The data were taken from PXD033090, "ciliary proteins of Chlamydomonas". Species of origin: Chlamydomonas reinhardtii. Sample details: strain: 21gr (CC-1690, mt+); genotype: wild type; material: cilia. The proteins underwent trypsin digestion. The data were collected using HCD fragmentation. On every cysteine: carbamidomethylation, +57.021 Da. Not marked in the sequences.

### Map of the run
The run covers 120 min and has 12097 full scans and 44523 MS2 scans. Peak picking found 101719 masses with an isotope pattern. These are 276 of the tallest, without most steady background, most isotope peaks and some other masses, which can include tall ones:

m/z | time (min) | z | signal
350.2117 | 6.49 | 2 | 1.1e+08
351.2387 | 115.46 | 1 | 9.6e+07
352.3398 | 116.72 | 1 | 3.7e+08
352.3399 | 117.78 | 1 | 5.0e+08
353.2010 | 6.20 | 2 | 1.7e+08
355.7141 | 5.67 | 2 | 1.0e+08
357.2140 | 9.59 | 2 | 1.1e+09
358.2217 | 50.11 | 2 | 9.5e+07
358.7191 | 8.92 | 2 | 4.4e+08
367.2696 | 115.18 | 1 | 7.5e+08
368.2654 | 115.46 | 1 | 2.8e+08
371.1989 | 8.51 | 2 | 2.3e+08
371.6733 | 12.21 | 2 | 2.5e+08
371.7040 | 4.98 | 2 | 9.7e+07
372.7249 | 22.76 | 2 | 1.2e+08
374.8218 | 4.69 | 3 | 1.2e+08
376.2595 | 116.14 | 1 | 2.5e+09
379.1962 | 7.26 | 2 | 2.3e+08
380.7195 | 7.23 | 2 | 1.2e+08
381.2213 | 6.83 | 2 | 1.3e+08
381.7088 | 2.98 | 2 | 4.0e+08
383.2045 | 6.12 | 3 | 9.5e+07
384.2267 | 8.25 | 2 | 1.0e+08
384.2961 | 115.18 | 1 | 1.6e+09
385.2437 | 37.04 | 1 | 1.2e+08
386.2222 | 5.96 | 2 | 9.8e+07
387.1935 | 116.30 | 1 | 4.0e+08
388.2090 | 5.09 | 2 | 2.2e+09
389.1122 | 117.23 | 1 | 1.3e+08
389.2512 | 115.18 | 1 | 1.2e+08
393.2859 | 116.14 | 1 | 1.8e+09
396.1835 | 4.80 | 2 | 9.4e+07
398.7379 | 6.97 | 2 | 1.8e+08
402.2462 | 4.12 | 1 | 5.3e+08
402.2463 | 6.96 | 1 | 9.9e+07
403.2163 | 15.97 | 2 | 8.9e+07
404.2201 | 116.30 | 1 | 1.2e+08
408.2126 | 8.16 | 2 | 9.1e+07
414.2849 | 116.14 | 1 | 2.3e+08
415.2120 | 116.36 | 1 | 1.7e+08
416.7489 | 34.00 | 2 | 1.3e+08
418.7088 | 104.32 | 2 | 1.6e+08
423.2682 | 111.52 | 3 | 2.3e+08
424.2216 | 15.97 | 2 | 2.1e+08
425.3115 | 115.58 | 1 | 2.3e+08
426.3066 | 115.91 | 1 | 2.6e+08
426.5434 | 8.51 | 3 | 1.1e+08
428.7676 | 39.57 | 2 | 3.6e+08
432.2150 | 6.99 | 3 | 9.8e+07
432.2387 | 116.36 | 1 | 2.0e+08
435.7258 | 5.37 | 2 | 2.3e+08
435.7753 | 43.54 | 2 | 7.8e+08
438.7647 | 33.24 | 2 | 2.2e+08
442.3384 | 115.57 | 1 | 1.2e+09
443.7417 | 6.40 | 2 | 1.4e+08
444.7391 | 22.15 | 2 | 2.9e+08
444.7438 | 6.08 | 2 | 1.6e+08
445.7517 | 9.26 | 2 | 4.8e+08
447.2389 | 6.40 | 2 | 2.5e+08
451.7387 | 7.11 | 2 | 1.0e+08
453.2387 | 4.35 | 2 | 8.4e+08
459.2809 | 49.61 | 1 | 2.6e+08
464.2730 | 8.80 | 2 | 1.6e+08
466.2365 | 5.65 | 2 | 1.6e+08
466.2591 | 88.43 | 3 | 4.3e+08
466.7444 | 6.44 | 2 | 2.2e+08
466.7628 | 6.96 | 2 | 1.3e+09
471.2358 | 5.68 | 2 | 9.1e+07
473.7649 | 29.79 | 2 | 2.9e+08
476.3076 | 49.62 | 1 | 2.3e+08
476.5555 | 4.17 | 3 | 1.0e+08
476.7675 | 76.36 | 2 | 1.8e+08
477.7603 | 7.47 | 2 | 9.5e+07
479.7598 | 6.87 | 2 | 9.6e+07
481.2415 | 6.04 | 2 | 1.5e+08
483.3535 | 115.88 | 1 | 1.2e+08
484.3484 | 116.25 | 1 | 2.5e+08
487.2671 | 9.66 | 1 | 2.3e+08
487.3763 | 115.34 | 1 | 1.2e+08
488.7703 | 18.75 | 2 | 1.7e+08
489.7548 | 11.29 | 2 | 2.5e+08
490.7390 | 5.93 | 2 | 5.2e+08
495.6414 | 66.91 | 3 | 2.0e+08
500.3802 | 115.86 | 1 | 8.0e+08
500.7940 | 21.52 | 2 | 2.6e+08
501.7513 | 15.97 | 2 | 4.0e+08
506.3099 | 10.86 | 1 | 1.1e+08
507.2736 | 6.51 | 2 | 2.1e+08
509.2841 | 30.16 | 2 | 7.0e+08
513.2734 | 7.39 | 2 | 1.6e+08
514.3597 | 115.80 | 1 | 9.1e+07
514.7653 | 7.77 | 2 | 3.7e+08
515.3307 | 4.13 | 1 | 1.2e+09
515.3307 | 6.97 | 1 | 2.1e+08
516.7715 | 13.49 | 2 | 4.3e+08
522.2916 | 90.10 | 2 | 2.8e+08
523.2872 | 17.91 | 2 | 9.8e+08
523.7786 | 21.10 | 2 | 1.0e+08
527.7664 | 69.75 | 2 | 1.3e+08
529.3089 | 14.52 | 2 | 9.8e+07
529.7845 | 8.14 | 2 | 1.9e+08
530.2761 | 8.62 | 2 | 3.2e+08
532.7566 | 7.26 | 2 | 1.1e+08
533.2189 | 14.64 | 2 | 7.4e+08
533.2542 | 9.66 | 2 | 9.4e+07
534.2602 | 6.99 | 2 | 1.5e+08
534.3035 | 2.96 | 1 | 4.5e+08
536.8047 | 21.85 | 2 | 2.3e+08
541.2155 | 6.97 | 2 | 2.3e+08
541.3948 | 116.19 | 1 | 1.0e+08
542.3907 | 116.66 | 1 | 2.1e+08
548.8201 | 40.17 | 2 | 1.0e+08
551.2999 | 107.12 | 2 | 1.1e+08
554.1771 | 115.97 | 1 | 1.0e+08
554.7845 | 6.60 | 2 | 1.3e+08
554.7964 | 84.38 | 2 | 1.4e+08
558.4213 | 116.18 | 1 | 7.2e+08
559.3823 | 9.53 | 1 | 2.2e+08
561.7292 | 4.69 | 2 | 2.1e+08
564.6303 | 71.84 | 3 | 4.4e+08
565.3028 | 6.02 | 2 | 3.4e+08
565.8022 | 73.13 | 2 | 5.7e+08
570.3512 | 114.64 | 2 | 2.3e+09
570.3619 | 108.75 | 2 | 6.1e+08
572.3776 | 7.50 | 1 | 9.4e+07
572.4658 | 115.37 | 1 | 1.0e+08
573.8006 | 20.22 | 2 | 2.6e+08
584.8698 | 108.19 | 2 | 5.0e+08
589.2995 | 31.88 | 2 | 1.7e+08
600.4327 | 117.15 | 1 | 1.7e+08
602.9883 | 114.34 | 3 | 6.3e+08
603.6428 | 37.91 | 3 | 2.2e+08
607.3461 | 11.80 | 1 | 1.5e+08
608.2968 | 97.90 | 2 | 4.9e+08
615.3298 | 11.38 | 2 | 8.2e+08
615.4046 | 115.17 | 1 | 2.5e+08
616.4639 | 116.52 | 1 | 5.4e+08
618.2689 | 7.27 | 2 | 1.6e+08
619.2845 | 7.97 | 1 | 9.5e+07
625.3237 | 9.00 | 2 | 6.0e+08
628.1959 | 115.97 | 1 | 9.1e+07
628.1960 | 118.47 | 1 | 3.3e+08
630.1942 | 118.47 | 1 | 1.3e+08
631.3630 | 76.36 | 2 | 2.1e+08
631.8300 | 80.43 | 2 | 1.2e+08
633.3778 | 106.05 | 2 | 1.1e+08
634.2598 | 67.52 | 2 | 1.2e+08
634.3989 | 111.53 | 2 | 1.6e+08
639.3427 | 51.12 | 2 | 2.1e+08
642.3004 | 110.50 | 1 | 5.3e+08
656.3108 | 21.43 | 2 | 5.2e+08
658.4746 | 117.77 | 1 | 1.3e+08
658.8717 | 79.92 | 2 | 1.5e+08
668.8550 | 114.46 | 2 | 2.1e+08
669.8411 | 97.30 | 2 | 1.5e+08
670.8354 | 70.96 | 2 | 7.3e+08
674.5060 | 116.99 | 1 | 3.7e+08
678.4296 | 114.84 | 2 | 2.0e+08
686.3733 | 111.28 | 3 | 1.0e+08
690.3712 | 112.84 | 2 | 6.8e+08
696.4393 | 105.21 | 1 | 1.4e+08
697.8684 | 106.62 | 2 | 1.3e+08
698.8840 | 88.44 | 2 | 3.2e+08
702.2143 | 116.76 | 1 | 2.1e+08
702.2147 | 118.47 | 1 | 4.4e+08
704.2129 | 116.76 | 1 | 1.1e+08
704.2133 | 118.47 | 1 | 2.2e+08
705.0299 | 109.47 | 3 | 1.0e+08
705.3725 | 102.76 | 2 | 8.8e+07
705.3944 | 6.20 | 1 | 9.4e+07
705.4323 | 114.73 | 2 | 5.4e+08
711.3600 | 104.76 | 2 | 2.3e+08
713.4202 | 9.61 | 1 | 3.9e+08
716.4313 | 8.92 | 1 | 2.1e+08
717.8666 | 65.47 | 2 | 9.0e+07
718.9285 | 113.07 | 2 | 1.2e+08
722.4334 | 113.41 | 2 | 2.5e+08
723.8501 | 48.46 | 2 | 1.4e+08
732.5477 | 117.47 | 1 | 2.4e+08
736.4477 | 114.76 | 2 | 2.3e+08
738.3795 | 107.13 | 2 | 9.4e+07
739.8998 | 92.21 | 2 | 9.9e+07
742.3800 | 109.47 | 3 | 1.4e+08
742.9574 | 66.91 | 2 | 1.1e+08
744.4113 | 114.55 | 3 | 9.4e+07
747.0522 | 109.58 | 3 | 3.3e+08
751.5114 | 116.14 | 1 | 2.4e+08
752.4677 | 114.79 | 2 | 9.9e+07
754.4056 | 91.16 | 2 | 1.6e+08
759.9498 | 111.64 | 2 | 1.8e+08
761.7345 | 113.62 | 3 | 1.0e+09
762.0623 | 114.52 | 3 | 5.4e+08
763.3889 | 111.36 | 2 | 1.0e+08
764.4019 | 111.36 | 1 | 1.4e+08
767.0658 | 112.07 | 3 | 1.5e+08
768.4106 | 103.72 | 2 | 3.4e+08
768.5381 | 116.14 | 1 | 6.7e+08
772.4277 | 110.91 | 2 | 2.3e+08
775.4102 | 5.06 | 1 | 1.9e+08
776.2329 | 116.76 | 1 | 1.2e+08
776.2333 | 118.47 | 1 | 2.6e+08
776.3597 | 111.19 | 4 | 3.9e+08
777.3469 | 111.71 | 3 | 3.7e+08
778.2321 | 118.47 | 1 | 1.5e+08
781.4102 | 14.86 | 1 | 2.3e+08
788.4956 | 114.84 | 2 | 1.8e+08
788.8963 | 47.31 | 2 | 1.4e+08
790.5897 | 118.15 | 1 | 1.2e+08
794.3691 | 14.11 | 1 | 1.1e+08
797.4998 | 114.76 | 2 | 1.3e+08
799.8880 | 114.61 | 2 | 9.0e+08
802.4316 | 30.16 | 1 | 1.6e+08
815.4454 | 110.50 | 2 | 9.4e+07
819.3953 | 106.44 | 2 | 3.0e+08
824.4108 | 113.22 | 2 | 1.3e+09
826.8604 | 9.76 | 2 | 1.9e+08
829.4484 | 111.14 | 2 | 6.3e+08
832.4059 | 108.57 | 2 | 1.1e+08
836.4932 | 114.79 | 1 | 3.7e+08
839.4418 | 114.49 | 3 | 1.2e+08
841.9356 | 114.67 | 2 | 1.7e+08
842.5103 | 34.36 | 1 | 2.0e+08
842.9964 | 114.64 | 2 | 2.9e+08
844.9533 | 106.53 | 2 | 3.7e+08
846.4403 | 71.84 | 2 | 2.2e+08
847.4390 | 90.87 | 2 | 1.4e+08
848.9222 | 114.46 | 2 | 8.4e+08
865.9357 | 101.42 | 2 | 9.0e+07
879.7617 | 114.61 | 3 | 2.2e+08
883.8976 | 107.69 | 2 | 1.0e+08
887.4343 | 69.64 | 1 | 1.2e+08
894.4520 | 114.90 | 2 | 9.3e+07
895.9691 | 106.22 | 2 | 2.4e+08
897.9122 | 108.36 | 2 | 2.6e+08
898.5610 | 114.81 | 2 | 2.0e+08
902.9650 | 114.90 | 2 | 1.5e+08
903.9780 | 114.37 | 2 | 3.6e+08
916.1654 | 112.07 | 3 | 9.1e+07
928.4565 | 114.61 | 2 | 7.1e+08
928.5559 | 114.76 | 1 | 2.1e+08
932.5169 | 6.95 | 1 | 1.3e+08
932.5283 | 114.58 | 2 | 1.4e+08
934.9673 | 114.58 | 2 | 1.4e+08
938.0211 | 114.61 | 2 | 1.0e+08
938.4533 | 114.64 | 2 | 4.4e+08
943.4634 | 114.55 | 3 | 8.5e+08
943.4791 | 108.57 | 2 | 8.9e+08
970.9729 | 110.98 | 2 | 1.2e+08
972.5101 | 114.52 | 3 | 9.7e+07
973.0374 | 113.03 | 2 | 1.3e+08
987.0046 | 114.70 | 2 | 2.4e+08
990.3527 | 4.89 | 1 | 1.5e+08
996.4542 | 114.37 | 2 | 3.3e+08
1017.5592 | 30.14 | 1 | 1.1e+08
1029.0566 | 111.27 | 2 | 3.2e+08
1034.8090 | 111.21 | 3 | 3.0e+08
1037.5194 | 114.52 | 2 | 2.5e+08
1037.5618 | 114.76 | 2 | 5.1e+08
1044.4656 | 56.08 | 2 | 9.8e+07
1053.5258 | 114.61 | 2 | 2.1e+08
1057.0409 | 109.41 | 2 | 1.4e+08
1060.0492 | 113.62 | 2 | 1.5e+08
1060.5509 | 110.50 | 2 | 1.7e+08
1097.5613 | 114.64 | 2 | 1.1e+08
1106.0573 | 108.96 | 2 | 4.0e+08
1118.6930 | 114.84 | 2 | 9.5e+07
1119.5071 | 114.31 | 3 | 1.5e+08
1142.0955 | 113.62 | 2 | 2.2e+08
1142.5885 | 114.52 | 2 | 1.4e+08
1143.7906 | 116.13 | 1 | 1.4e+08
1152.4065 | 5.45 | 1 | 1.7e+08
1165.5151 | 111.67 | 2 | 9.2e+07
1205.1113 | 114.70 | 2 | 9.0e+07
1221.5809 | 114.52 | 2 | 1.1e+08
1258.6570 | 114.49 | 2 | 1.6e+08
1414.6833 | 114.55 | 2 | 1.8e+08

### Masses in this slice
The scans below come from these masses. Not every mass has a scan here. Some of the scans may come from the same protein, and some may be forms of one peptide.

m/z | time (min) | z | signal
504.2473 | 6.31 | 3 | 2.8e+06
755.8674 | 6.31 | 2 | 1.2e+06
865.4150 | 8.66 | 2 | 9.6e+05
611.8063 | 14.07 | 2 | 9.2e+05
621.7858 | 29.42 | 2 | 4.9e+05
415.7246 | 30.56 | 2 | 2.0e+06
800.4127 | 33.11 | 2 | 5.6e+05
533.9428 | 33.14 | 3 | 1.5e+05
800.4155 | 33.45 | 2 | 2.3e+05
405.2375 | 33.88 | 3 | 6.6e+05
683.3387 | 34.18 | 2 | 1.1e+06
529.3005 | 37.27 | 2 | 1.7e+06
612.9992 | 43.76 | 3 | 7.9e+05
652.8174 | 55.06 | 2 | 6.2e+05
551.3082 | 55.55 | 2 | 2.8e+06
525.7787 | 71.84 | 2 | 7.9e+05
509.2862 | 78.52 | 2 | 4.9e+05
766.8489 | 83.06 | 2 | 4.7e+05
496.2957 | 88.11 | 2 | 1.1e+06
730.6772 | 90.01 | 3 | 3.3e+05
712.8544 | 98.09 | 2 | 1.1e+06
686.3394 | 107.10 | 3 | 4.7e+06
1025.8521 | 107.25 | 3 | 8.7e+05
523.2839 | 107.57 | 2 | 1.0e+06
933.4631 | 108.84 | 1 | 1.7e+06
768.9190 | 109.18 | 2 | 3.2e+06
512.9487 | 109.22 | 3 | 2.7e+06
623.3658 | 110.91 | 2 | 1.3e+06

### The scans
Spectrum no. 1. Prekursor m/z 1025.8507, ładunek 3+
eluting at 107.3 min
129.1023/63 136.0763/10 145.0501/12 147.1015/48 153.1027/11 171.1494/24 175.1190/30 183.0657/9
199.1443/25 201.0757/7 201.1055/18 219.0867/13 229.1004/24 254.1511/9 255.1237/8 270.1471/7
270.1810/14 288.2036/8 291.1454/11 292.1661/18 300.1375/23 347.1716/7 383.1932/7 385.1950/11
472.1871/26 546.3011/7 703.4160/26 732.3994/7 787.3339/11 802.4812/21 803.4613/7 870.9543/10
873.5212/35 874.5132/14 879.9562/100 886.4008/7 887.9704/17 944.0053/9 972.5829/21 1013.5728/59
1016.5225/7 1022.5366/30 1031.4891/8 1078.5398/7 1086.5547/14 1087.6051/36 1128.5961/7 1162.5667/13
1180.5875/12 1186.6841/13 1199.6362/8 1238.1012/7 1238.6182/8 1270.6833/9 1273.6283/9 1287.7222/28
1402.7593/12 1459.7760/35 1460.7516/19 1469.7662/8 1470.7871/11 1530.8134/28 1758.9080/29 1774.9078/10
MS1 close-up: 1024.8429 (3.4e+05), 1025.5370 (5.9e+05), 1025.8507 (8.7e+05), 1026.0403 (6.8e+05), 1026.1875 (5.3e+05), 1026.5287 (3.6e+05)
Proposed peptide: VVASTAADGMGAPATPAHAQAADPLASVGGSAVR selected as M+1
Reliability: highly likely
Lower-ranked matches: none
Source protein: AAA+ ATPase domain-containing protein (CHLRE_06g265950v5, A0A2K3DN16)
Marked peaks: y11 = 1013.5728, y1 = 175.1190, y22++ = 1022.5366, b2 = 199.1443, a2 = 171.1494, y19++ = 887.9704, y24++ = 1086.5547, b3 = 270.1810, y26++ = 1180.5875, y19 = 1774.9078, y28++ = 1273.6283, y14 = 1270.6833, b12 = 1031.4891, y13 = 1199.6362, y16 = 1469.7662, internal PAT = 270.1471, y12 = 1128.5961, y6 = 546.3011, y8 = 732.3994, y27++ = 1238.1012

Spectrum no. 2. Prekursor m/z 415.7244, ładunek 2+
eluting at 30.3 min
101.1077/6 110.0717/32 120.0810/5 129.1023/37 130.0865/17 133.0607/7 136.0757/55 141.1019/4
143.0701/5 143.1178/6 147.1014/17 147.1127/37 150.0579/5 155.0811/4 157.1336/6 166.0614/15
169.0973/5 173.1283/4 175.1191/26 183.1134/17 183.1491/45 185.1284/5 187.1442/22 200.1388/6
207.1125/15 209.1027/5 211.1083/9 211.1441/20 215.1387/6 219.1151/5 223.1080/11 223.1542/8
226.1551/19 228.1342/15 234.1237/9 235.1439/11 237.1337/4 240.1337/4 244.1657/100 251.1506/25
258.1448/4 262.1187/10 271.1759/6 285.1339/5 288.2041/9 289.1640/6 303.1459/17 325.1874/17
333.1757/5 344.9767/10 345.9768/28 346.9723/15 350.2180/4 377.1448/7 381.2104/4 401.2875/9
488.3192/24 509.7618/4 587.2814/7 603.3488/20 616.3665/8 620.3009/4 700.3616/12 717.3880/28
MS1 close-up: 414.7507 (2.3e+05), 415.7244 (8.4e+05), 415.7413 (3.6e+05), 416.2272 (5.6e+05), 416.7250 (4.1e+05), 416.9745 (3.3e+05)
Proposed peptide: PLNFDPK
Reliability: highly likely
Lower-ranked matches: none
Source protein: E1 ubiquitin-activating enzyme (CHLRE_09g386400v5, A8J1C1)
Marked peaks: y2 = 244.1657, a2 = 183.1491, y1 = 147.1127, y1-H2O = 129.1023, b2 = 211.1441, y2-H2O = 226.1551, y1-NH3 = 130.0865, b3 = 325.1874, internal NFD = 377.1448, b5 = 587.2814, immonium K = 101.1077, immonium F = 120.0810, y5 = 620.3009

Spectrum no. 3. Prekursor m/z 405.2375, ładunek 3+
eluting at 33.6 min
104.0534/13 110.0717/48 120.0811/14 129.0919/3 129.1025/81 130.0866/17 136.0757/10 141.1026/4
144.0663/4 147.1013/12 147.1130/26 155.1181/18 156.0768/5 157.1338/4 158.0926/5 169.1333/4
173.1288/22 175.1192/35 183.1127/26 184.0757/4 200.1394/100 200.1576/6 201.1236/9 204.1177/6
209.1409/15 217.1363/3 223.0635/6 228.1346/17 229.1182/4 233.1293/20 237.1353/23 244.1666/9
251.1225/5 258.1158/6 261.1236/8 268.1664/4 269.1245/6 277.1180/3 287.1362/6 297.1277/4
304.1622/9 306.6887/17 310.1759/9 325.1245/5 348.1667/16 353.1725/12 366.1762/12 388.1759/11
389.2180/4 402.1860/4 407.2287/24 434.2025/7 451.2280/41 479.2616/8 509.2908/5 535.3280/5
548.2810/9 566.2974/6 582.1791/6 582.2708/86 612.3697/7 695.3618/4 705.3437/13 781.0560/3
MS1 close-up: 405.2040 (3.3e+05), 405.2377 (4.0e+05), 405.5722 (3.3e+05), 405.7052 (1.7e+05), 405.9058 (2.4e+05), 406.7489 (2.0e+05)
Proposed peptide: HVELSLKPYK
Reliability: almost certain
Lower-ranked matches: none
Source protein: AAA+ ATPase domain-containing protein (CHLRE_06g265950v5, A0A2K3DN16)
Marked peaks: y1-H2O = 129.1025, immonium H = 110.0717, y1 = 147.1130, y3 = 407.2287, b2 = 237.1353, y1-NH3 = 130.0866, b3-H2O = 348.1667, a2 = 209.1409, b3 = 366.1762, immonium Y = 136.0757, y2 = 310.1759, b5-H2O = 548.2810, b4 = 479.2616, b5 = 566.2974, y3++ = 204.1177, y4 = 535.3280, y3-H2O = 389.2180, y4++ = 268.1664

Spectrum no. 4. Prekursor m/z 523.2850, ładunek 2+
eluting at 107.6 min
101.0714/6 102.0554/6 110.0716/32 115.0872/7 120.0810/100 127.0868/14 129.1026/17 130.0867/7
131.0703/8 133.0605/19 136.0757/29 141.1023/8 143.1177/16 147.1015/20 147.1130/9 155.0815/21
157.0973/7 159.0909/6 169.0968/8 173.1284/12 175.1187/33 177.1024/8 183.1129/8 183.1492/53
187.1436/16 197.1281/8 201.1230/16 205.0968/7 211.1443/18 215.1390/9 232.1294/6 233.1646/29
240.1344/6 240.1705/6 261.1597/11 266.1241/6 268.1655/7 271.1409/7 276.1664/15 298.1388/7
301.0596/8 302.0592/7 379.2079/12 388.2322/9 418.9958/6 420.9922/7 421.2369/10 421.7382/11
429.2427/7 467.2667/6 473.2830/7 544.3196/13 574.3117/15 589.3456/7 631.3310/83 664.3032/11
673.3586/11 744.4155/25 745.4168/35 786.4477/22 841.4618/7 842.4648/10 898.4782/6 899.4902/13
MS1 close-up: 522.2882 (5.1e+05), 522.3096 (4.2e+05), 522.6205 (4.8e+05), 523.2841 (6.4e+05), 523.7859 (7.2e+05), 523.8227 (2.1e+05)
Proposed peptide: FGPLGWNVR
Reliability: almost certain
Lower-ranked matches: none
Source protein: AAA+ ATPase domain-containing protein (CHLRE_06g265950v5, A0A2K3DN16)
Marked peaks: immonium F = 120.0810, y5 = 631.3310, y1 = 175.1187, y6 = 744.4155, y4 = 574.3117, y7++ iso1 = 421.7382, y7++ = 421.2369, y3 = 388.2322, a2 = 177.1024, internal GPL = 268.1655, y7 = 841.4618, b2 = 205.0968, immonium W = 159.0909, y8 = 898.4782

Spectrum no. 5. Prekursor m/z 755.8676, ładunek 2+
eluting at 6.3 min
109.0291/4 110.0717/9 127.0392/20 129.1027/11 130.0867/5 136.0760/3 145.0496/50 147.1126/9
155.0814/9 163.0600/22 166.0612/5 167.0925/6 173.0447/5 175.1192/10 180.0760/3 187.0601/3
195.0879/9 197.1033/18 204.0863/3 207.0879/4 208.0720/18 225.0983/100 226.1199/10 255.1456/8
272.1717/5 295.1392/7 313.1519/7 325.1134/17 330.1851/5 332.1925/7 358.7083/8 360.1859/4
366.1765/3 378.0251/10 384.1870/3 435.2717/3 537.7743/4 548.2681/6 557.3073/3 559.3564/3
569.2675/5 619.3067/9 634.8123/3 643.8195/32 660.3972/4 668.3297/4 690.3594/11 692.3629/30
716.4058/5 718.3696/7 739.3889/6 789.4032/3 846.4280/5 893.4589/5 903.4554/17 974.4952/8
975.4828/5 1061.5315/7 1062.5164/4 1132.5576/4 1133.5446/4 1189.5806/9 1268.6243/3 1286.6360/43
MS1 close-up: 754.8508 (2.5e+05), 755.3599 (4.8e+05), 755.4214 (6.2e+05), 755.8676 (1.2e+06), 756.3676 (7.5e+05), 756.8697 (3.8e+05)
Proposed peptide: SHPGASAGGAVASEGGAK
Reliability: almost certain
Lower-ranked matches: none
Source protein: AAA+ ATPase domain-containing protein (CHLRE_06g265950v5, A0A2K3DN16)
Marked peaks: b2 = 225.0983, y16 = 1286.6360, y16++ = 643.8195, a2 = 197.1033, y11 = 903.4554, y1-H2O = 129.1027, internal PGA = 226.1199, internal PG = 155.0814, y1 = 147.1126, immonium H = 110.0717, y15 = 1189.5806, y7 = 619.3067, y12 = 974.4952, y4 = 332.1925, internal PGAS = 313.1519, y13 = 1061.5315, y8 = 718.3696, y6 = 548.2681, y10 = 846.4280, y1-NH3 = 130.0867, b2-H2O = 207.0879, y14 = 1132.5576, internal PGASA = 384.1870, y16-H2O = 1268.6243, y16-H2O++ = 634.8123, y9 = 789.4032

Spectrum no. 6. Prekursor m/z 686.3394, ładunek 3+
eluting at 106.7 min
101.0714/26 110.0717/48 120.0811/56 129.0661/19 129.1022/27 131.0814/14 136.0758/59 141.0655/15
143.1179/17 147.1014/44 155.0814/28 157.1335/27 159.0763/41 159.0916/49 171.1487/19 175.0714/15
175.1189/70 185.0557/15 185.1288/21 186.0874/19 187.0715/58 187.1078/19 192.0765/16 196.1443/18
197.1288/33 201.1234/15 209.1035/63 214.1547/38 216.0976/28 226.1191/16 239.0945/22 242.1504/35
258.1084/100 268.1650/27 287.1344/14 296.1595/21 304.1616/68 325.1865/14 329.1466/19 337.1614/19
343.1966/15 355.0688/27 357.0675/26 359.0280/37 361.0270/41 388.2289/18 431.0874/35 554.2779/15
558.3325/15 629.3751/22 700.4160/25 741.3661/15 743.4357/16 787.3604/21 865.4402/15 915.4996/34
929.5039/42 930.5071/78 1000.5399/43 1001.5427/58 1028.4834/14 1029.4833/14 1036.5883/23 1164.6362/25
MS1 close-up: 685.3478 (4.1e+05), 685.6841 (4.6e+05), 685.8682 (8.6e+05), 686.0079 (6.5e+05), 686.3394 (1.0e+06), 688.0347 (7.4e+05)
Proposed peptide: QLAGISMQAQHDMILDER selected as M+1
Reliability: more likely than not
Lower-ranked matches: none
Source protein: AAA+ ATPase domain-containing protein (CHLRE_06g265950v5, A0A2K3DN16), if the peptide is right
Marked peaks: y1 = 175.1189, y2 = 304.1616, immonium H = 110.0717, a2 = 214.1547, b2 = 242.1504, a1 = 101.0714, b3-NH3 = 296.1595, y13++ = 787.3604, y8 iso1 = 1029.4833, y8 = 1028.4834, y2-NH3 = 287.1344

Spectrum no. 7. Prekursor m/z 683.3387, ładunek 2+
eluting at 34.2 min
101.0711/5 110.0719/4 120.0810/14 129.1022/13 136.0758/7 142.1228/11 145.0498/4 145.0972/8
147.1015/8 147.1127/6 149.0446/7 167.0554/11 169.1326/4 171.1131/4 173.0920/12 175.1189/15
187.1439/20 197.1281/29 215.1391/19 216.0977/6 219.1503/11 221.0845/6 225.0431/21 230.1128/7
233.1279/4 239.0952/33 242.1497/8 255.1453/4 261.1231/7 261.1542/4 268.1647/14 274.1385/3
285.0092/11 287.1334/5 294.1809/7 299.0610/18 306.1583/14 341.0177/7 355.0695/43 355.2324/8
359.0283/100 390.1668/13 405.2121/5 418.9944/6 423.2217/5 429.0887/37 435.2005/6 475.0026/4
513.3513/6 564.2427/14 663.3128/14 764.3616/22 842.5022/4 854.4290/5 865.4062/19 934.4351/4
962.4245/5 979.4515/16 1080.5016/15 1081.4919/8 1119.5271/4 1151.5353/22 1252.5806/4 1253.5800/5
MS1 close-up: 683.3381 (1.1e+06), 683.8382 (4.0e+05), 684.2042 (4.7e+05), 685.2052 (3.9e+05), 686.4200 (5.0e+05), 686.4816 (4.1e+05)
Proposed peptide: LTATNTTVEEMR
Reliability: almost certain
Lower-ranked matches: none
Source protein: AAA+ ATPase domain-containing protein (CHLRE_06g265950v5, A0A2K3DN16)
Marked peaks: b2-H2O = 197.1281, y10 = 1151.5353, y6 = 764.3616, a2 = 187.1439, b2 = 215.1391, y7 = 865.4062, y8 = 979.4515, y1 = 175.1189, y9 = 1080.5016, y5 = 663.3128, y4 = 564.2427, b3-H2O = 268.1647, y2 = 306.1583, y3 = 435.2005, internal ATN = 287.1334, y11 iso1 = 1253.5800, y8-NH3 = 962.4245, y11 = 1252.5806, internal TAT = 274.1385

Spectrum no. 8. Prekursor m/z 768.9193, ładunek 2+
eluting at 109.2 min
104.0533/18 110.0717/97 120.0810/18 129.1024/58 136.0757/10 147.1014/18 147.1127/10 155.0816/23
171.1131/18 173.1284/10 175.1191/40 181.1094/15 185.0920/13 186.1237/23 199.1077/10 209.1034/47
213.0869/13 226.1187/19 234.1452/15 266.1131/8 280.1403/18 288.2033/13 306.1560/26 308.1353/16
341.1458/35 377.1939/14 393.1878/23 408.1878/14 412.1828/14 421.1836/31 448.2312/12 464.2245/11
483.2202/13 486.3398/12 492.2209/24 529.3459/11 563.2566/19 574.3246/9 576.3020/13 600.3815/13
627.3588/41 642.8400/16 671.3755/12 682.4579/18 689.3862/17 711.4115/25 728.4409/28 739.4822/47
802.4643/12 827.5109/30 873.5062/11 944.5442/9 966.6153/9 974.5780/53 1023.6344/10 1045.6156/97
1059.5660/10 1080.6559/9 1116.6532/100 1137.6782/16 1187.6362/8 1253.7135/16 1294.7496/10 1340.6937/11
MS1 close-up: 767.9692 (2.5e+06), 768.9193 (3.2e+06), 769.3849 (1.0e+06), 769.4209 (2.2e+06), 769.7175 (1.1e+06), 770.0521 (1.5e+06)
Proposed peptide: DPAHAAFVQAGAILR
Reliability: almost certain
Lower-ranked matches: none
Source protein: E1 ubiquitin-activating enzyme (CHLRE_09g386400v5, A8J1C1)
Marked peaks: y11 = 1116.6532, immonium H = 110.0717, y10 = 1045.6156, y9 = 974.5780, internal AH = 209.1034, y12++ = 627.3588, y1 = 175.1191, b4 = 421.1836, y8 = 827.5109, y7 = 728.4409, internal PAH = 306.1560, y14++ = 711.4115, b5 = 492.2209, a4 = 393.1878, b6 = 563.2566, internal AHA = 280.1403, immonium F = 120.0810, y12 = 1253.7135, internal AH-CO = 181.1094, internal PAHA = 377.1939, a2 = 185.0920, y6 = 600.3815, b2 = 213.0869, y2 = 288.2033, internal PAHAA = 448.2312, y5 = 529.3459, a5 = 464.2245, b3-H2O = 266.1131

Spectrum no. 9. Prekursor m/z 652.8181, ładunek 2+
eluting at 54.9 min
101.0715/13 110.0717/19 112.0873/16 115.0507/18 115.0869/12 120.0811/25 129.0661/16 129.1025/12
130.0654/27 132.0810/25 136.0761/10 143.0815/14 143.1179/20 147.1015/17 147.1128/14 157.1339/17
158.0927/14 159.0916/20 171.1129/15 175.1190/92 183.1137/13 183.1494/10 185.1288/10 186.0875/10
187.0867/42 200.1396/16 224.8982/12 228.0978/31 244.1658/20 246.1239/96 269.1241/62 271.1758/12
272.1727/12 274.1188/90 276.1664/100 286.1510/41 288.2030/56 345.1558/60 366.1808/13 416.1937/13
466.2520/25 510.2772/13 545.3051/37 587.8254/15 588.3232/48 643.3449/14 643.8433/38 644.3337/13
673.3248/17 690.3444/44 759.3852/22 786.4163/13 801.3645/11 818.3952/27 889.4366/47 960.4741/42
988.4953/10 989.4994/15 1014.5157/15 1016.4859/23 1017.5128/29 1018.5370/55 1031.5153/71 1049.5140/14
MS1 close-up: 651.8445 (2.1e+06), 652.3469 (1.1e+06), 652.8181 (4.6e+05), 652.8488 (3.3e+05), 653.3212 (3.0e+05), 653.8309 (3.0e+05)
Proposed peptide: SWAAAQGLEDTR
Reliability: almost certain
Lower-ranked matches: none
Source protein: AAA+ ATPase domain-containing protein (CHLRE_06g265950v5, A0A2K3DN16)
Marked peaks: y2 = 276.1664, a2 = 246.1239, y1 = 175.1190, b2 = 274.1188, y10 = 1031.5153, b3 = 345.1558, y8 = 889.4366, y6 = 690.3444, y9 = 960.4741, y7 = 818.3952, internal GL-CO = 143.1179, immonium W = 159.0916, immonium R-NH3 = 112.0873, internal GL = 171.1129, y1-NH3 = 158.0927, internal AA = 143.0815, b4 = 416.1937, immonium Q = 101.0715, internal AA-CO = 115.0869, internal QG = 186.0875

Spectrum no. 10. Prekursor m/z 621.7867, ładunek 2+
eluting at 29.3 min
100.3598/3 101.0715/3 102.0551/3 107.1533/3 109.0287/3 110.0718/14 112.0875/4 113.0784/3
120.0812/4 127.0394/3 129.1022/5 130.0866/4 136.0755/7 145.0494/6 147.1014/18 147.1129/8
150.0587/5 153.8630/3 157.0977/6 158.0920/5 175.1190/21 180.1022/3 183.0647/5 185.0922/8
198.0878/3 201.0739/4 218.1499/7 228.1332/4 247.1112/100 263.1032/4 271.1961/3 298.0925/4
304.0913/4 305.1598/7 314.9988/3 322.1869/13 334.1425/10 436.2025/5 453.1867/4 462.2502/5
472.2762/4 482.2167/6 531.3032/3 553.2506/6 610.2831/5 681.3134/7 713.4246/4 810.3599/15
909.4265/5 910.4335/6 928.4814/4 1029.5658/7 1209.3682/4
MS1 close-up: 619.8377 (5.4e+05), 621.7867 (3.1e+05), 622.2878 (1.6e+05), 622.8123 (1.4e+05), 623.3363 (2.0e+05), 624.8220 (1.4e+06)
Proposed peptide: LAHCAGAEVSPM
Reliability: almost certain
Lower-ranked matches: none
Source protein: E1 ubiquitin-activating enzyme (CHLRE_09g386400v5, A8J1C1)
Marked peaks: y2 = 247.1112, b8 = 810.3599, immonium H = 110.0718, b3 = 322.1869, y3 = 334.1425, internal SP = 185.0922, b7 = 681.3134, b5 = 553.2506, internal SP-CO = 157.0977, b4 = 482.2167, b9 iso1 = 910.4335, b6 = 610.2831, y1 = 150.0587, b9 = 909.4265, immonium E = 102.0551

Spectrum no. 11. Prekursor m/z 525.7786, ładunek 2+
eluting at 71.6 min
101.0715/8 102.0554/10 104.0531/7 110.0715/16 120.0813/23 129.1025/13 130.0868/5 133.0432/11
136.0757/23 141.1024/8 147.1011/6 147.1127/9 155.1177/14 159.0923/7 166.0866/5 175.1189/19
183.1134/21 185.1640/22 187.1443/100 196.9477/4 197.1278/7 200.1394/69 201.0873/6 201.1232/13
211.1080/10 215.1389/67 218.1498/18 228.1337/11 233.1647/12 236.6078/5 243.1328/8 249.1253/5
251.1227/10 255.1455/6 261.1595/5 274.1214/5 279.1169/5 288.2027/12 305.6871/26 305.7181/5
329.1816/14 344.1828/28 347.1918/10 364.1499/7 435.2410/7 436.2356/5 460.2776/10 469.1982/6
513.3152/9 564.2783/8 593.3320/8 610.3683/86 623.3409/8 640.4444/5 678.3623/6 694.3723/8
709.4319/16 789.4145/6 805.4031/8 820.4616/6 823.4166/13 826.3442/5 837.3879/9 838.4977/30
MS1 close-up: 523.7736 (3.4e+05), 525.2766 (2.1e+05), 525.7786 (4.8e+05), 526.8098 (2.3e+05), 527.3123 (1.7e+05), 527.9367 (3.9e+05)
Proposed peptide: NLEAYLEAK
Reliability: almost certain
Lower-ranked matches: none
Source protein: AAA+ ATPase domain-containing protein (CHLRE_06g265950v5, A0A2K3DN16)
Marked peaks: a2 = 200.1394, immonium Y = 136.0757, y2 = 218.1498, a3 = 329.1816, y2-NH3 = 201.1232, y1-H2O = 129.1025, y7 = 823.4166, b2 = 228.1337, y4 = 460.2776, immonium E = 102.0554, b2-NH3 = 211.1080, y3 = 347.1918, y1 = 147.1127, y6 = 694.3723, y5 = 623.3409, y7-H2O = 805.4031, internal EAY = 364.1499, y1-NH3 = 130.0868

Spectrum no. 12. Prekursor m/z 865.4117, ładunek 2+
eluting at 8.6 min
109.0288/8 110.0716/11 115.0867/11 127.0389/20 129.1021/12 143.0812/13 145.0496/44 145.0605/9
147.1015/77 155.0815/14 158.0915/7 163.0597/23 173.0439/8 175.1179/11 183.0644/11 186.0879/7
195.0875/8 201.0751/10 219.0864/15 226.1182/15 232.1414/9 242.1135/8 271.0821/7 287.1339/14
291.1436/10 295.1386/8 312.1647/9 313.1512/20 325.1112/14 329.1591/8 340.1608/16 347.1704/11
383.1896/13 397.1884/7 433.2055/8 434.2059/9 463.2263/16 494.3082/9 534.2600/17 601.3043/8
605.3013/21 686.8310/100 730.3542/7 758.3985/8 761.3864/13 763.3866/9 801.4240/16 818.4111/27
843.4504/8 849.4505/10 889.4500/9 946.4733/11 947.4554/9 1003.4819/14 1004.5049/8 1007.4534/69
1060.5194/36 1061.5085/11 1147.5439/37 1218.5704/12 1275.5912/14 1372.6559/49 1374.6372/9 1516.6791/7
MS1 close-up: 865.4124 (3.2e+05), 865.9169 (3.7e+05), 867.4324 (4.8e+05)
Proposed peptide: AAAGSPGASGGGAGGVAAGSSGR
Reliability: highly likely
Lower-ranked matches: none
Source protein: AAA+ ATPase domain-containing protein (CHLRE_06g265950v5, A0A2K3DN16)
Marked peaks: y18++ = 686.8310, y18 = 1372.6559, y15 = 1147.5439, y14 = 1060.5194, y10 = 818.4111, y7 = 605.3013, internal AGSP = 313.1512, y6 = 534.2600, b5-H2O = 340.1608, y5 = 463.2263, internal PGA = 226.1182, internal PG = 155.0815, y17 = 1275.5912, internal AAGS = 287.1339, y13 = 1003.4819, b2 = 143.0812, y9 = 761.3864, y16 = 1218.5704, y1 = 175.1179, y12 = 946.4733, a2 = 115.0867, y11 = 889.4500, internal GS = 145.0605, y2 = 232.1414, internal GSP = 242.1135, y1-NH3 = 158.0915, internal GGA = 186.0879, y19++ = 730.3542

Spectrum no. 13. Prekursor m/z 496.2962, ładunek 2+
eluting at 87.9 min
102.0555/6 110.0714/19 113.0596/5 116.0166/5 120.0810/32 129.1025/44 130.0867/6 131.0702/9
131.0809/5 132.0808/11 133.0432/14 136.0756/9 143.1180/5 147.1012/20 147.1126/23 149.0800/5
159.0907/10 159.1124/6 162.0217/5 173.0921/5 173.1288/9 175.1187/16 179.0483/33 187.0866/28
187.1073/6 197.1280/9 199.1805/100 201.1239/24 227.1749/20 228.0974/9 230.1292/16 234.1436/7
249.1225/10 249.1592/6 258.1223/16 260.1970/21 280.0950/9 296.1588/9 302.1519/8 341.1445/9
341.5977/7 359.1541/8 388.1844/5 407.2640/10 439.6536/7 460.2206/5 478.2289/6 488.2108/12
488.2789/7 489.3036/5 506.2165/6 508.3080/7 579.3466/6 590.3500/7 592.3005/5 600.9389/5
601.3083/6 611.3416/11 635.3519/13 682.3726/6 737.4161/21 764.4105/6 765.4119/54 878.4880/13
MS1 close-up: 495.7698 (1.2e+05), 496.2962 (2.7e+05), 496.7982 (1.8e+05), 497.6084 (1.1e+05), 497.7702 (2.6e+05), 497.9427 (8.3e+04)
Proposed peptide: LLGEATFIK
Reliability: almost certain
Lower-ranked matches: none
Source protein: AAA+ ATPase domain-containing protein (CHLRE_06g265950v5, A0A2K3DN16)
Marked peaks: a2 = 199.1805, y7 = 765.4119, y1-H2O = 129.1025, immonium F = 120.0810, y1 = 147.1126, y2 = 260.1970, b2 = 227.1749, y8 = 878.4880, y3 = 407.2640, internal GEAT = 359.1541, y4 = 508.3080, immonium E = 102.0555, y1-NH3 = 130.0867, y5 = 579.3466

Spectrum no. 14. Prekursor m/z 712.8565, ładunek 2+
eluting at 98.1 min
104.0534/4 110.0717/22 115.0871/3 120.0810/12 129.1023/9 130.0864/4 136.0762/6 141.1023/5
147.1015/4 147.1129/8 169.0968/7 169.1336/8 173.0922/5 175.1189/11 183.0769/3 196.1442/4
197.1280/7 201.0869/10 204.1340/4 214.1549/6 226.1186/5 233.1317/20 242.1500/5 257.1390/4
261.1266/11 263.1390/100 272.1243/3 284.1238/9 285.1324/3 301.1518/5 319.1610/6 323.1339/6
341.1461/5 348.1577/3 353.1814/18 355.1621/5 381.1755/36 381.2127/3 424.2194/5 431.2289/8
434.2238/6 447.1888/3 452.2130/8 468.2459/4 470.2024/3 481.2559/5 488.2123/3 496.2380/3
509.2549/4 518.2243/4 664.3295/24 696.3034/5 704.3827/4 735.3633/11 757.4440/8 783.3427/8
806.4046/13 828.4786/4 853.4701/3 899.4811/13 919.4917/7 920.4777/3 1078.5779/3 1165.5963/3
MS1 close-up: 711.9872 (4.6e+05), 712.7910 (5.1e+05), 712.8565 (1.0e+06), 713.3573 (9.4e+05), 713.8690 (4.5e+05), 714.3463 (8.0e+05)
Proposed peptide: EAASFLAAPADYAK
Reliability: almost certain
Lower-ranked matches: none
Source protein: E1 ubiquitin-activating enzyme (CHLRE_09g386400v5, A8J1C1)
Marked peaks: y6 = 664.3295, y8 = 806.4046, immonium F = 120.0810, y7 = 735.3633, b2 = 201.0869, y1-H2O = 129.1023, internal PAD = 284.1238, y1 = 147.1129, y9 = 919.4917, immonium Y = 136.0762, internal APAD = 355.1621, b4-H2O = 341.1461, a2 = 173.0922, y1-NH3 = 130.0864, internal PADYA = 518.2243, y3 = 381.2127, b5-H2O = 488.2123, internal PADY = 447.1888, b2-H2O = 183.0769, y4 = 496.2380, b3 = 272.1243

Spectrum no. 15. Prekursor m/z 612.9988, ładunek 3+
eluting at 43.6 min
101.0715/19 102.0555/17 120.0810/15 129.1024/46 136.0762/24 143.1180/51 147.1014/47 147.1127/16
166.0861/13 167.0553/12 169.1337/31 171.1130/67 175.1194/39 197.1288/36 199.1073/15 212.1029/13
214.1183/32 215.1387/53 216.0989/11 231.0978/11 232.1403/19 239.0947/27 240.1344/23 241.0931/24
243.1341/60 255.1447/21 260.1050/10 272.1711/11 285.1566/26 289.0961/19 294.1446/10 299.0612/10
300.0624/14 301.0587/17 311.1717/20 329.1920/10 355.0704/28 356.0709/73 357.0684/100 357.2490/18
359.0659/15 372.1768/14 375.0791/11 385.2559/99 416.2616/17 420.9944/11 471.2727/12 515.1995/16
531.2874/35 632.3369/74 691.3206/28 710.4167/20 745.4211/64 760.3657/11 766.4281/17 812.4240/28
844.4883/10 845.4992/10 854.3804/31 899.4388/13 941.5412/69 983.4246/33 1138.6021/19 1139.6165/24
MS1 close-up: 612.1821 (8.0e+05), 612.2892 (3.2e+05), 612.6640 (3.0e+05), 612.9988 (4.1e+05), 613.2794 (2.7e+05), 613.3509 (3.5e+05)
Proposed peptide: PTELEKPTETPQQPLK selected as M+1
Reliability: about even
Lower-ranked matches: none
Source protein: AAA+ ATPase domain-containing protein (CHLRE_06g265950v5, A0A2K3DN16), if the peptide is right
Marked peaks: a2 = 171.1130, y1-H2O = 129.1024, y6 = 710.4167, immonium Q = 101.0715, y10 = 1138.6021, y3 = 357.2490, immonium E = 102.0555, y1 = 147.1127, b2 = 199.1073

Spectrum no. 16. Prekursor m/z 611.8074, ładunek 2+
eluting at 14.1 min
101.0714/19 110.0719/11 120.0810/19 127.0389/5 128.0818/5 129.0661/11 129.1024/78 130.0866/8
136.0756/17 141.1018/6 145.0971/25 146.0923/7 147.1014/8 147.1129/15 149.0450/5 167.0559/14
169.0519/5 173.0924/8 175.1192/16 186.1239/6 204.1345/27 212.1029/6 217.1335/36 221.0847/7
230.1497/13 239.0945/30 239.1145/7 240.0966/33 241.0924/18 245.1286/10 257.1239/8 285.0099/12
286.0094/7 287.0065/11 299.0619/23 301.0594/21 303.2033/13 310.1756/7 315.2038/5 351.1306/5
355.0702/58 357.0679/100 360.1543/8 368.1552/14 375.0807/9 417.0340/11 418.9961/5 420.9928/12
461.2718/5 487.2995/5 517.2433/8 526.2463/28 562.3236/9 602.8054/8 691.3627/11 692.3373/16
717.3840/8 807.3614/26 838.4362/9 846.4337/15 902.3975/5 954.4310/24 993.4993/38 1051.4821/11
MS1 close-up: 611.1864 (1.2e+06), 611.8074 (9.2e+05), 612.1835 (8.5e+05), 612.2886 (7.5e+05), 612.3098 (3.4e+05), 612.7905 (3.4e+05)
Proposed peptide: QQQFETSAVGK
Reliability: almost certain
Lower-ranked matches: none
Source protein: Uncharacterized protein (CHLRE_02g092650v5, A8I9E5)
Marked peaks: y1-H2O = 129.1024, b2-NH3 = 240.0966, y2 = 204.1345, immonium F = 120.0810, a1 = 101.0714, y1 = 147.1129, b3-NH3 = 368.1552, y3 = 303.2033, y7 = 691.3627, y6 = 562.3236, y8 = 838.4362, y1-NH3 = 130.0866, b2 = 257.1239, precursor-H2O++ = 602.8054, b2-H2O = 239.1145, y2-H2O = 186.1239, y5 = 461.2718, b8-H2O = 902.3975

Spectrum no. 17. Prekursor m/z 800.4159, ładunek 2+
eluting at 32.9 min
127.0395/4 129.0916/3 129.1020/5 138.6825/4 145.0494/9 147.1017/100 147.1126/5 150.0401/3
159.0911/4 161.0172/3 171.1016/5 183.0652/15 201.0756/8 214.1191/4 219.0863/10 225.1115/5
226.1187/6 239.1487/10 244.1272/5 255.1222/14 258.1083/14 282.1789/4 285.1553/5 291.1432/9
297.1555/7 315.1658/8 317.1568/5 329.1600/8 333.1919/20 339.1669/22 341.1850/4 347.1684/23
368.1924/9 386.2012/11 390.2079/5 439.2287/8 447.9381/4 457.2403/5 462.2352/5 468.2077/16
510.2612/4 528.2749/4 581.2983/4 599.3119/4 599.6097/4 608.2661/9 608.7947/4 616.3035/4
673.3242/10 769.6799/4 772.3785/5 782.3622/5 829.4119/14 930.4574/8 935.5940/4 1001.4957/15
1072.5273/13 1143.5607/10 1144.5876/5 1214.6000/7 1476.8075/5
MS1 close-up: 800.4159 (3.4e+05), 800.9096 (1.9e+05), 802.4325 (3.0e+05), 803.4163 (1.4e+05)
Proposed peptide: ATAAAAAAATGVGPEASGR
Reliability: highly likely
Lower-ranked matches: none
Source protein: AAA+ ATPase domain-containing protein (CHLRE_06g265950v5, A0A2K3DN16)
Marked peaks: y11 = 1001.4957, y9 = 829.4119, y12 = 1072.5273, b5 = 386.2012, y13 = 1143.5607, y7 = 673.3242, b5-H2O = 368.1924, y10 = 930.4574, b6-H2O = 439.2287, b4 = 315.1658, y14 = 1214.6000, b4-H2O = 297.1555, b3-H2O = 226.1187, internal AAAA = 285.1553, b6 = 457.2403, y4 = 390.2079, b3 = 244.1272, b7-H2O = 510.2612, b8-H2O = 581.2983, y6 = 616.3035, internal AAA = 214.1191, b7 = 528.2749, b8 = 599.3119

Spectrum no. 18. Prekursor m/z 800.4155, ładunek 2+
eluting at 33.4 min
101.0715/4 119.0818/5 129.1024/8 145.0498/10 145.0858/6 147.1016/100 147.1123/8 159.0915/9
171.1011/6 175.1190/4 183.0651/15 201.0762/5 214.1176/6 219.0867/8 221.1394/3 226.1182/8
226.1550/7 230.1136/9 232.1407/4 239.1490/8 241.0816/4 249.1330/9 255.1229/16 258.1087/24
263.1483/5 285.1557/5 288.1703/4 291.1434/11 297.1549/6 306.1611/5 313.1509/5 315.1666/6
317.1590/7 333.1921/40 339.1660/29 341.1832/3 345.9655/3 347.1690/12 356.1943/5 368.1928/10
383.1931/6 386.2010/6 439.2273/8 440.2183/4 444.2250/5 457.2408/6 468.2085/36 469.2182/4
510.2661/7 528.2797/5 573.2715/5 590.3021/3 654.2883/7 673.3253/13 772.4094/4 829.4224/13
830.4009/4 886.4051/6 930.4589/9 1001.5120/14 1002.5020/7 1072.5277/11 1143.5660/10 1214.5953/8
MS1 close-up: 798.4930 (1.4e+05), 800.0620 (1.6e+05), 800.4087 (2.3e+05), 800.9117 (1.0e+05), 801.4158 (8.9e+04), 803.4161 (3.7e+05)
The same precursor as scan 17. The peaks in common include that scan's b7, y7, y9, y10, y11, y12, y13 and y14.
Proposed peptide: ATAAAAAAATGVGPEASGR
Reliability: highly likely
Lower-ranked matches: none
Source protein: AAA+ ATPase domain-containing protein (CHLRE_06g265950v5, A0A2K3DN16)
Marked peaks: y11 = 1001.5120, y7 = 673.3253, y9 = 829.4224, y12 = 1072.5277, b5-H2O = 368.1928, y13 = 1143.5660, internal ATG = 230.1136, y10 = 930.4589, y14 = 1214.5953, b3-H2O = 226.1182, b6-H2O = 439.2273, b7-H2O = 510.2661, internal AAA = 214.1176, b4 = 315.1666, internal VGPE = 383.1931, b4-H2O = 297.1549, b6 = 457.2408, b5 = 386.2010, internal AAAA = 285.1557, b7 = 528.2797, y2 = 232.1407, y8 = 772.4094, y1 = 175.1190

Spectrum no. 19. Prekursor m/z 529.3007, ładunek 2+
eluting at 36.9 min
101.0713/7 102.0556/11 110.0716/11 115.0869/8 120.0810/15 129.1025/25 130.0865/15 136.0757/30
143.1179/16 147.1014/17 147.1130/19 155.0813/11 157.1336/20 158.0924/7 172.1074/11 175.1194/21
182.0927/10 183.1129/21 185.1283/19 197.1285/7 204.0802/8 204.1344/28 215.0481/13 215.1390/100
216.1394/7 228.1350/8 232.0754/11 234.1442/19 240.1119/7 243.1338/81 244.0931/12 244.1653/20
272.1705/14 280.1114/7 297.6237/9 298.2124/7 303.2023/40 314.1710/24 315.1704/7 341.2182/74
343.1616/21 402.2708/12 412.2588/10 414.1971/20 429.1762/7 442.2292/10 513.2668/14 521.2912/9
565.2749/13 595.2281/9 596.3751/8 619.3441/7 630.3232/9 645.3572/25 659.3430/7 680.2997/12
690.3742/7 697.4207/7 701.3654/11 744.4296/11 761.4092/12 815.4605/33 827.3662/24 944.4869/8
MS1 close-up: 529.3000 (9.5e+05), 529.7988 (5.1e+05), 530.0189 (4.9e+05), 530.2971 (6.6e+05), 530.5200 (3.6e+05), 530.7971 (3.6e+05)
Proposed peptide: LEAVDGAVVGK
Reliability: almost certain
Lower-ranked matches: none
Source protein: E1 ubiquitin-activating enzyme (CHLRE_09g386400v5, A8J1C1)
Marked peaks: a2 = 215.1390, b2 = 243.1338, y3 = 303.2023, y9 = 815.4605, y2 = 204.1344, y7 = 645.3572, y1-H2O = 129.1025, b3 = 314.1710, internal AVDG = 343.1616, y1 = 147.1130, y1-NH3 = 130.0865, y4 = 402.2708, internal DGA = 244.0931, y8 = 744.4296, immonium E = 102.0556, internal GAV = 228.1350

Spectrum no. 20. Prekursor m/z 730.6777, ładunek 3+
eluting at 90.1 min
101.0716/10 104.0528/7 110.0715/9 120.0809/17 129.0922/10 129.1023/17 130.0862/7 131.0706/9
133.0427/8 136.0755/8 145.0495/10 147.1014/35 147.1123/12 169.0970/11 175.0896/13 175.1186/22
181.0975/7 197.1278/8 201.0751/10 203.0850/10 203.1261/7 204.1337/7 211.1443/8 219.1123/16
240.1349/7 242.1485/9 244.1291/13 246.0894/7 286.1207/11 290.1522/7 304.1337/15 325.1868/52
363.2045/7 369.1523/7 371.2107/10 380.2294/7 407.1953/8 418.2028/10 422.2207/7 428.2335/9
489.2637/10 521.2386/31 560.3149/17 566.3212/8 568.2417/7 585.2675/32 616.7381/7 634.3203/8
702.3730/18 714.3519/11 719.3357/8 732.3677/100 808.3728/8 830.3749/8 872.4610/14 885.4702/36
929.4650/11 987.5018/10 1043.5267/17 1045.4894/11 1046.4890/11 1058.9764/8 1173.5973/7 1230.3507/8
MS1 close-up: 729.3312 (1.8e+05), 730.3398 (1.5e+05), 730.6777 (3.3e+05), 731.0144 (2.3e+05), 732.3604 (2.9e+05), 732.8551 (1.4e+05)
Proposed peptide: FAASPGGMGGGAGGAGGGGGGGLLNER selected as M+1
Reliability: highly likely
Lower-ranked matches: none
Source protein: AAA+ ATPase domain-containing protein (CHLRE_06g265950v5, A0A2K3DN16)
Marked peaks: y1 = 175.1186, immonium F = 120.0809, y12 = 1043.5267, b2 = 219.1123, y9 = 872.4610, y10 = 929.4650, y3 = 418.2028, immonium M = 104.0528, b3 = 290.1522

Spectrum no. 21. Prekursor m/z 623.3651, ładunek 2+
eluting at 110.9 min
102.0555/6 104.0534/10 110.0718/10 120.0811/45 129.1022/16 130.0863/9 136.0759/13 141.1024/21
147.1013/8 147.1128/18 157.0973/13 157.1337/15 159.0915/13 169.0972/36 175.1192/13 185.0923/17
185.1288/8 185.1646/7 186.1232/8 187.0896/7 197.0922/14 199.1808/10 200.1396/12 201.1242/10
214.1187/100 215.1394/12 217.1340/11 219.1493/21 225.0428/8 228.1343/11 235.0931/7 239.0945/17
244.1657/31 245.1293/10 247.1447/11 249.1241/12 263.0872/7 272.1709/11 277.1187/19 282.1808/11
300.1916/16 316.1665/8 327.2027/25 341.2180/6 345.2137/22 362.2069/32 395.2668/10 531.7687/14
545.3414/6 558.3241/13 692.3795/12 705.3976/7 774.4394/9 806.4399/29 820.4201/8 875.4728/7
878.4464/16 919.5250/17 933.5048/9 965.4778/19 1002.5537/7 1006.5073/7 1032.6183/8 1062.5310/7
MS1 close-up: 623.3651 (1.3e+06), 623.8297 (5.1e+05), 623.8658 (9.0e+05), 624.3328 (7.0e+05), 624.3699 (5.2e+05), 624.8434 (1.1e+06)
Proposed peptide: VNLINFTVTPK
Reliability: almost certain
Lower-ranked matches: none
Source protein: AAA+ ATPase domain-containing protein (CHLRE_06g265950v5, A0A2K3DN16)
Marked peaks: b2 = 214.1187, immonium F = 120.0811, y2 = 244.1657, y7 = 806.4399, b3 = 327.2027, y3 = 345.2137, y1 = 147.1128, y8 = 919.5250, y1-H2O = 129.1022, b2-NH3 = 197.0922, y1-NH3 = 130.0863, y9 = 1032.6183, a2 = 186.1232, b9 = 1002.5537, internal NLI = 341.2180

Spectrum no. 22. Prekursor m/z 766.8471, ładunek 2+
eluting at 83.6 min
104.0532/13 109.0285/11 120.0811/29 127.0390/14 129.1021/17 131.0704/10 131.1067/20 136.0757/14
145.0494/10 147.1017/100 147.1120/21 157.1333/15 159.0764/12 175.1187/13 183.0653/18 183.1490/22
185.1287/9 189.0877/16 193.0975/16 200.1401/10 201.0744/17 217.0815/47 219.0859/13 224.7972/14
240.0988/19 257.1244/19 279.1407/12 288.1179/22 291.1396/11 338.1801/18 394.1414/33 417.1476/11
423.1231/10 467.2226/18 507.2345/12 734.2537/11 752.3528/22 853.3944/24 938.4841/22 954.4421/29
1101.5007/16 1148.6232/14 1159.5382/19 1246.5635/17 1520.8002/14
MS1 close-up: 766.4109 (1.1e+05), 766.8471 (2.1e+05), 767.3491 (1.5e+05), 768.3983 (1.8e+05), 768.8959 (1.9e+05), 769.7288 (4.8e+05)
Proposed peptide: TDASGFTTGLDEYR
Reliability: almost certain
Lower-ranked matches: none
Source protein: NECAP PHear domain-containing protein (CHLRE_13g580500v5, A0A2K3D0C1)
Marked peaks: b2 = 217.0815, y8 = 954.4421, immonium F = 120.0811, y7 = 853.3944, b3 = 288.1179, y6 = 752.3528, y3 = 467.2226, y2 = 338.1801, a2 = 189.0877, y9 = 1101.5007, immonium Y = 136.0757, y1 = 175.1187

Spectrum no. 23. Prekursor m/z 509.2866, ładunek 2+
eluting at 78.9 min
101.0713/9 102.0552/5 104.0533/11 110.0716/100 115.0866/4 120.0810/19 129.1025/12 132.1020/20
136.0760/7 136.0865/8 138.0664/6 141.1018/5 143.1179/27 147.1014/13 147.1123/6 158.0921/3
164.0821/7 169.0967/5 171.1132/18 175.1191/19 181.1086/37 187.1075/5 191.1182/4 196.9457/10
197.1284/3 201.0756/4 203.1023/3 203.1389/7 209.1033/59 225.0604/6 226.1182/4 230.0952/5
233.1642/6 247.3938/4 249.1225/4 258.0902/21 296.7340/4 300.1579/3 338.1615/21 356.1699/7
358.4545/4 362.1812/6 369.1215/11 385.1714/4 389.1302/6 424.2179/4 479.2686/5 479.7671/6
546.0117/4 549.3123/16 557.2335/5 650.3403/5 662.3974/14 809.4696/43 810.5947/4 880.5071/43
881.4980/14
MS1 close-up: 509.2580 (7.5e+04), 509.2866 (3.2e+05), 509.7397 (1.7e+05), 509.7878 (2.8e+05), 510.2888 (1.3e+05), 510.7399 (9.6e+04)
Proposed peptide: HAFIGLGFR
Reliability: almost certain
Lower-ranked matches: none
Source protein: NECAP PHear domain-containing protein (CHLRE_13g580500v5, A0A2K3D0C1)
Marked peaks: immonium H = 110.0716, b2 = 209.1033, y7 = 809.4696, y8 = 880.5071, a2 = 181.1086, internal IG-CO = 143.1179, b3-H2O = 338.1615, immonium F = 120.0810, y1 = 175.1191, internal IG = 171.1132, y5 = 549.3123, y6 = 662.3974, b3 = 356.1699, y3-NH3 = 362.1812, y1-NH3 = 158.0921

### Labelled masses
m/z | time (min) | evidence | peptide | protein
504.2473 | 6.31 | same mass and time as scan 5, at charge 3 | SHPGASAGGAVASEGGAK | AAA+ ATPase domain-containing protein (A0A2K3DN16)
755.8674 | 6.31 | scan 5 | SHPGASAGGAVASEGGAK | AAA+ ATPase domain-containing protein (A0A2K3DN16)
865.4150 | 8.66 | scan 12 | AAAGSPGASGGGAGGVAAGSSGR | AAA+ ATPase domain-containing protein (A0A2K3DN16)
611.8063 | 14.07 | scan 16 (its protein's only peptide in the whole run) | QQQFETSAVGK | Uncharacterized protein (A8I9E5) (rests on one peptide)
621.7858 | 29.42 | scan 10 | LAHCAGAEVSPM | E1 ubiquitin-activating enzyme (A8J1C1)
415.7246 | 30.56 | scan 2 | PLNFDPK | E1 ubiquitin-activating enzyme (A8J1C1)
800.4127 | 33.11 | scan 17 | ATAAAAAAATGVGPEASGR | AAA+ ATPase domain-containing protein (A0A2K3DN16)
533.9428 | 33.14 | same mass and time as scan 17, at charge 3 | ATAAAAAAATGVGPEASGR | AAA+ ATPase domain-containing protein (A0A2K3DN16)
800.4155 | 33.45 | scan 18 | ATAAAAAAATGVGPEASGR | AAA+ ATPase domain-containing protein (A0A2K3DN16)
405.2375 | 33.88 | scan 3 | HVELSLKPYK | AAA+ ATPase domain-containing protein (A0A2K3DN16)
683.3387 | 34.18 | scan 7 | LTATNTTVEEMR | AAA+ ATPase domain-containing protein (A0A2K3DN16)
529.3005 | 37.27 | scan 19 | LEAVDGAVVGK | E1 ubiquitin-activating enzyme (A8J1C1)
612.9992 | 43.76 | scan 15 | PTELEKPTETPQQPLK selected as M+1 (only a guess) | AAA+ ATPase domain-containing protein (A0A2K3DN16), if the peptide is right
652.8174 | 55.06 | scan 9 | SWAAAQGLEDTR | AAA+ ATPase domain-containing protein (A0A2K3DN16)
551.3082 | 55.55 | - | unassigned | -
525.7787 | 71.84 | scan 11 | NLEAYLEAK | AAA+ ATPase domain-containing protein (A0A2K3DN16)
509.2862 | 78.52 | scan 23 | HAFIGLGFR | NECAP PHear domain-containing protein (A0A2K3D0C1)
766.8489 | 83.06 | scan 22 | TDASGFTTGLDEYR | NECAP PHear domain-containing protein (A0A2K3D0C1)
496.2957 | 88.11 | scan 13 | LLGEATFIK | AAA+ ATPase domain-containing protein (A0A2K3DN16)
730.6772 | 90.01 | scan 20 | FAASPGGMGGGAGGAGGGGGGGLLNER selected as M+1 | AAA+ ATPase domain-containing protein (A0A2K3DN16)
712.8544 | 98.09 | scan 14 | EAASFLAAPADYAK | E1 ubiquitin-activating enzyme (A8J1C1)
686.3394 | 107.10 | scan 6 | QLAGISMQAQHDMILDER selected as M+1 (uncertain) | AAA+ ATPase domain-containing protein (A0A2K3DN16), if the peptide is right
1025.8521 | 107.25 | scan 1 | VVASTAADGMGAPATPAHAQAADPLASVGGSAVR selected as M+1 | AAA+ ATPase domain-containing protein (A0A2K3DN16)
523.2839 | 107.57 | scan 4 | FGPLGWNVR | AAA+ ATPase domain-containing protein (A0A2K3DN16)
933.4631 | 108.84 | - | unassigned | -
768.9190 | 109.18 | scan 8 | DPAHAAFVQAGAILR | E1 ubiquitin-activating enzyme (A8J1C1)
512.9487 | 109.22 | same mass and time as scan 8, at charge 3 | DPAHAAFVQAGAILR | E1 ubiquitin-activating enzyme (A8J1C1)
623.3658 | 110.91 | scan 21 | VNLINFTVTPK | AAA+ ATPase domain-containing protein (A0A2K3DN16)

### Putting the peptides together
- Scans 1, 3, 4, 5, 7, 9, 11, 12, 13, 17, 18, 20 and 21: 12 peptides of AAA+ ATPase domain-containing protein (CHLRE_06g265950v5, A0A2K3DN16). These scans cover residues 171-188, 1360-1369, 1503-1511, 2198-2224, 3182-3193, 3335-3346, 3467-3475, 3888-3898, 4696-4704, 4949-4982, 5294-5316 and 5397-5415 of its 5593 residues. Scans 6 and 15 may belong here too.
- Scans 2, 8, 10, 14 and 19: 5 peptides of E1 ubiquitin-activating enzyme (CHLRE_09g386400v5, A8J1C1). These scans cover residues 365-387, 662-675 and 752-773 of its 1061 residues.
- Scans 22 and 23: 2 peptides of NECAP PHear domain-containing protein (CHLRE_13g580500v5, A0A2K3D0C1). These scans cover residues 90-98 and 101-114 of its 238 residues.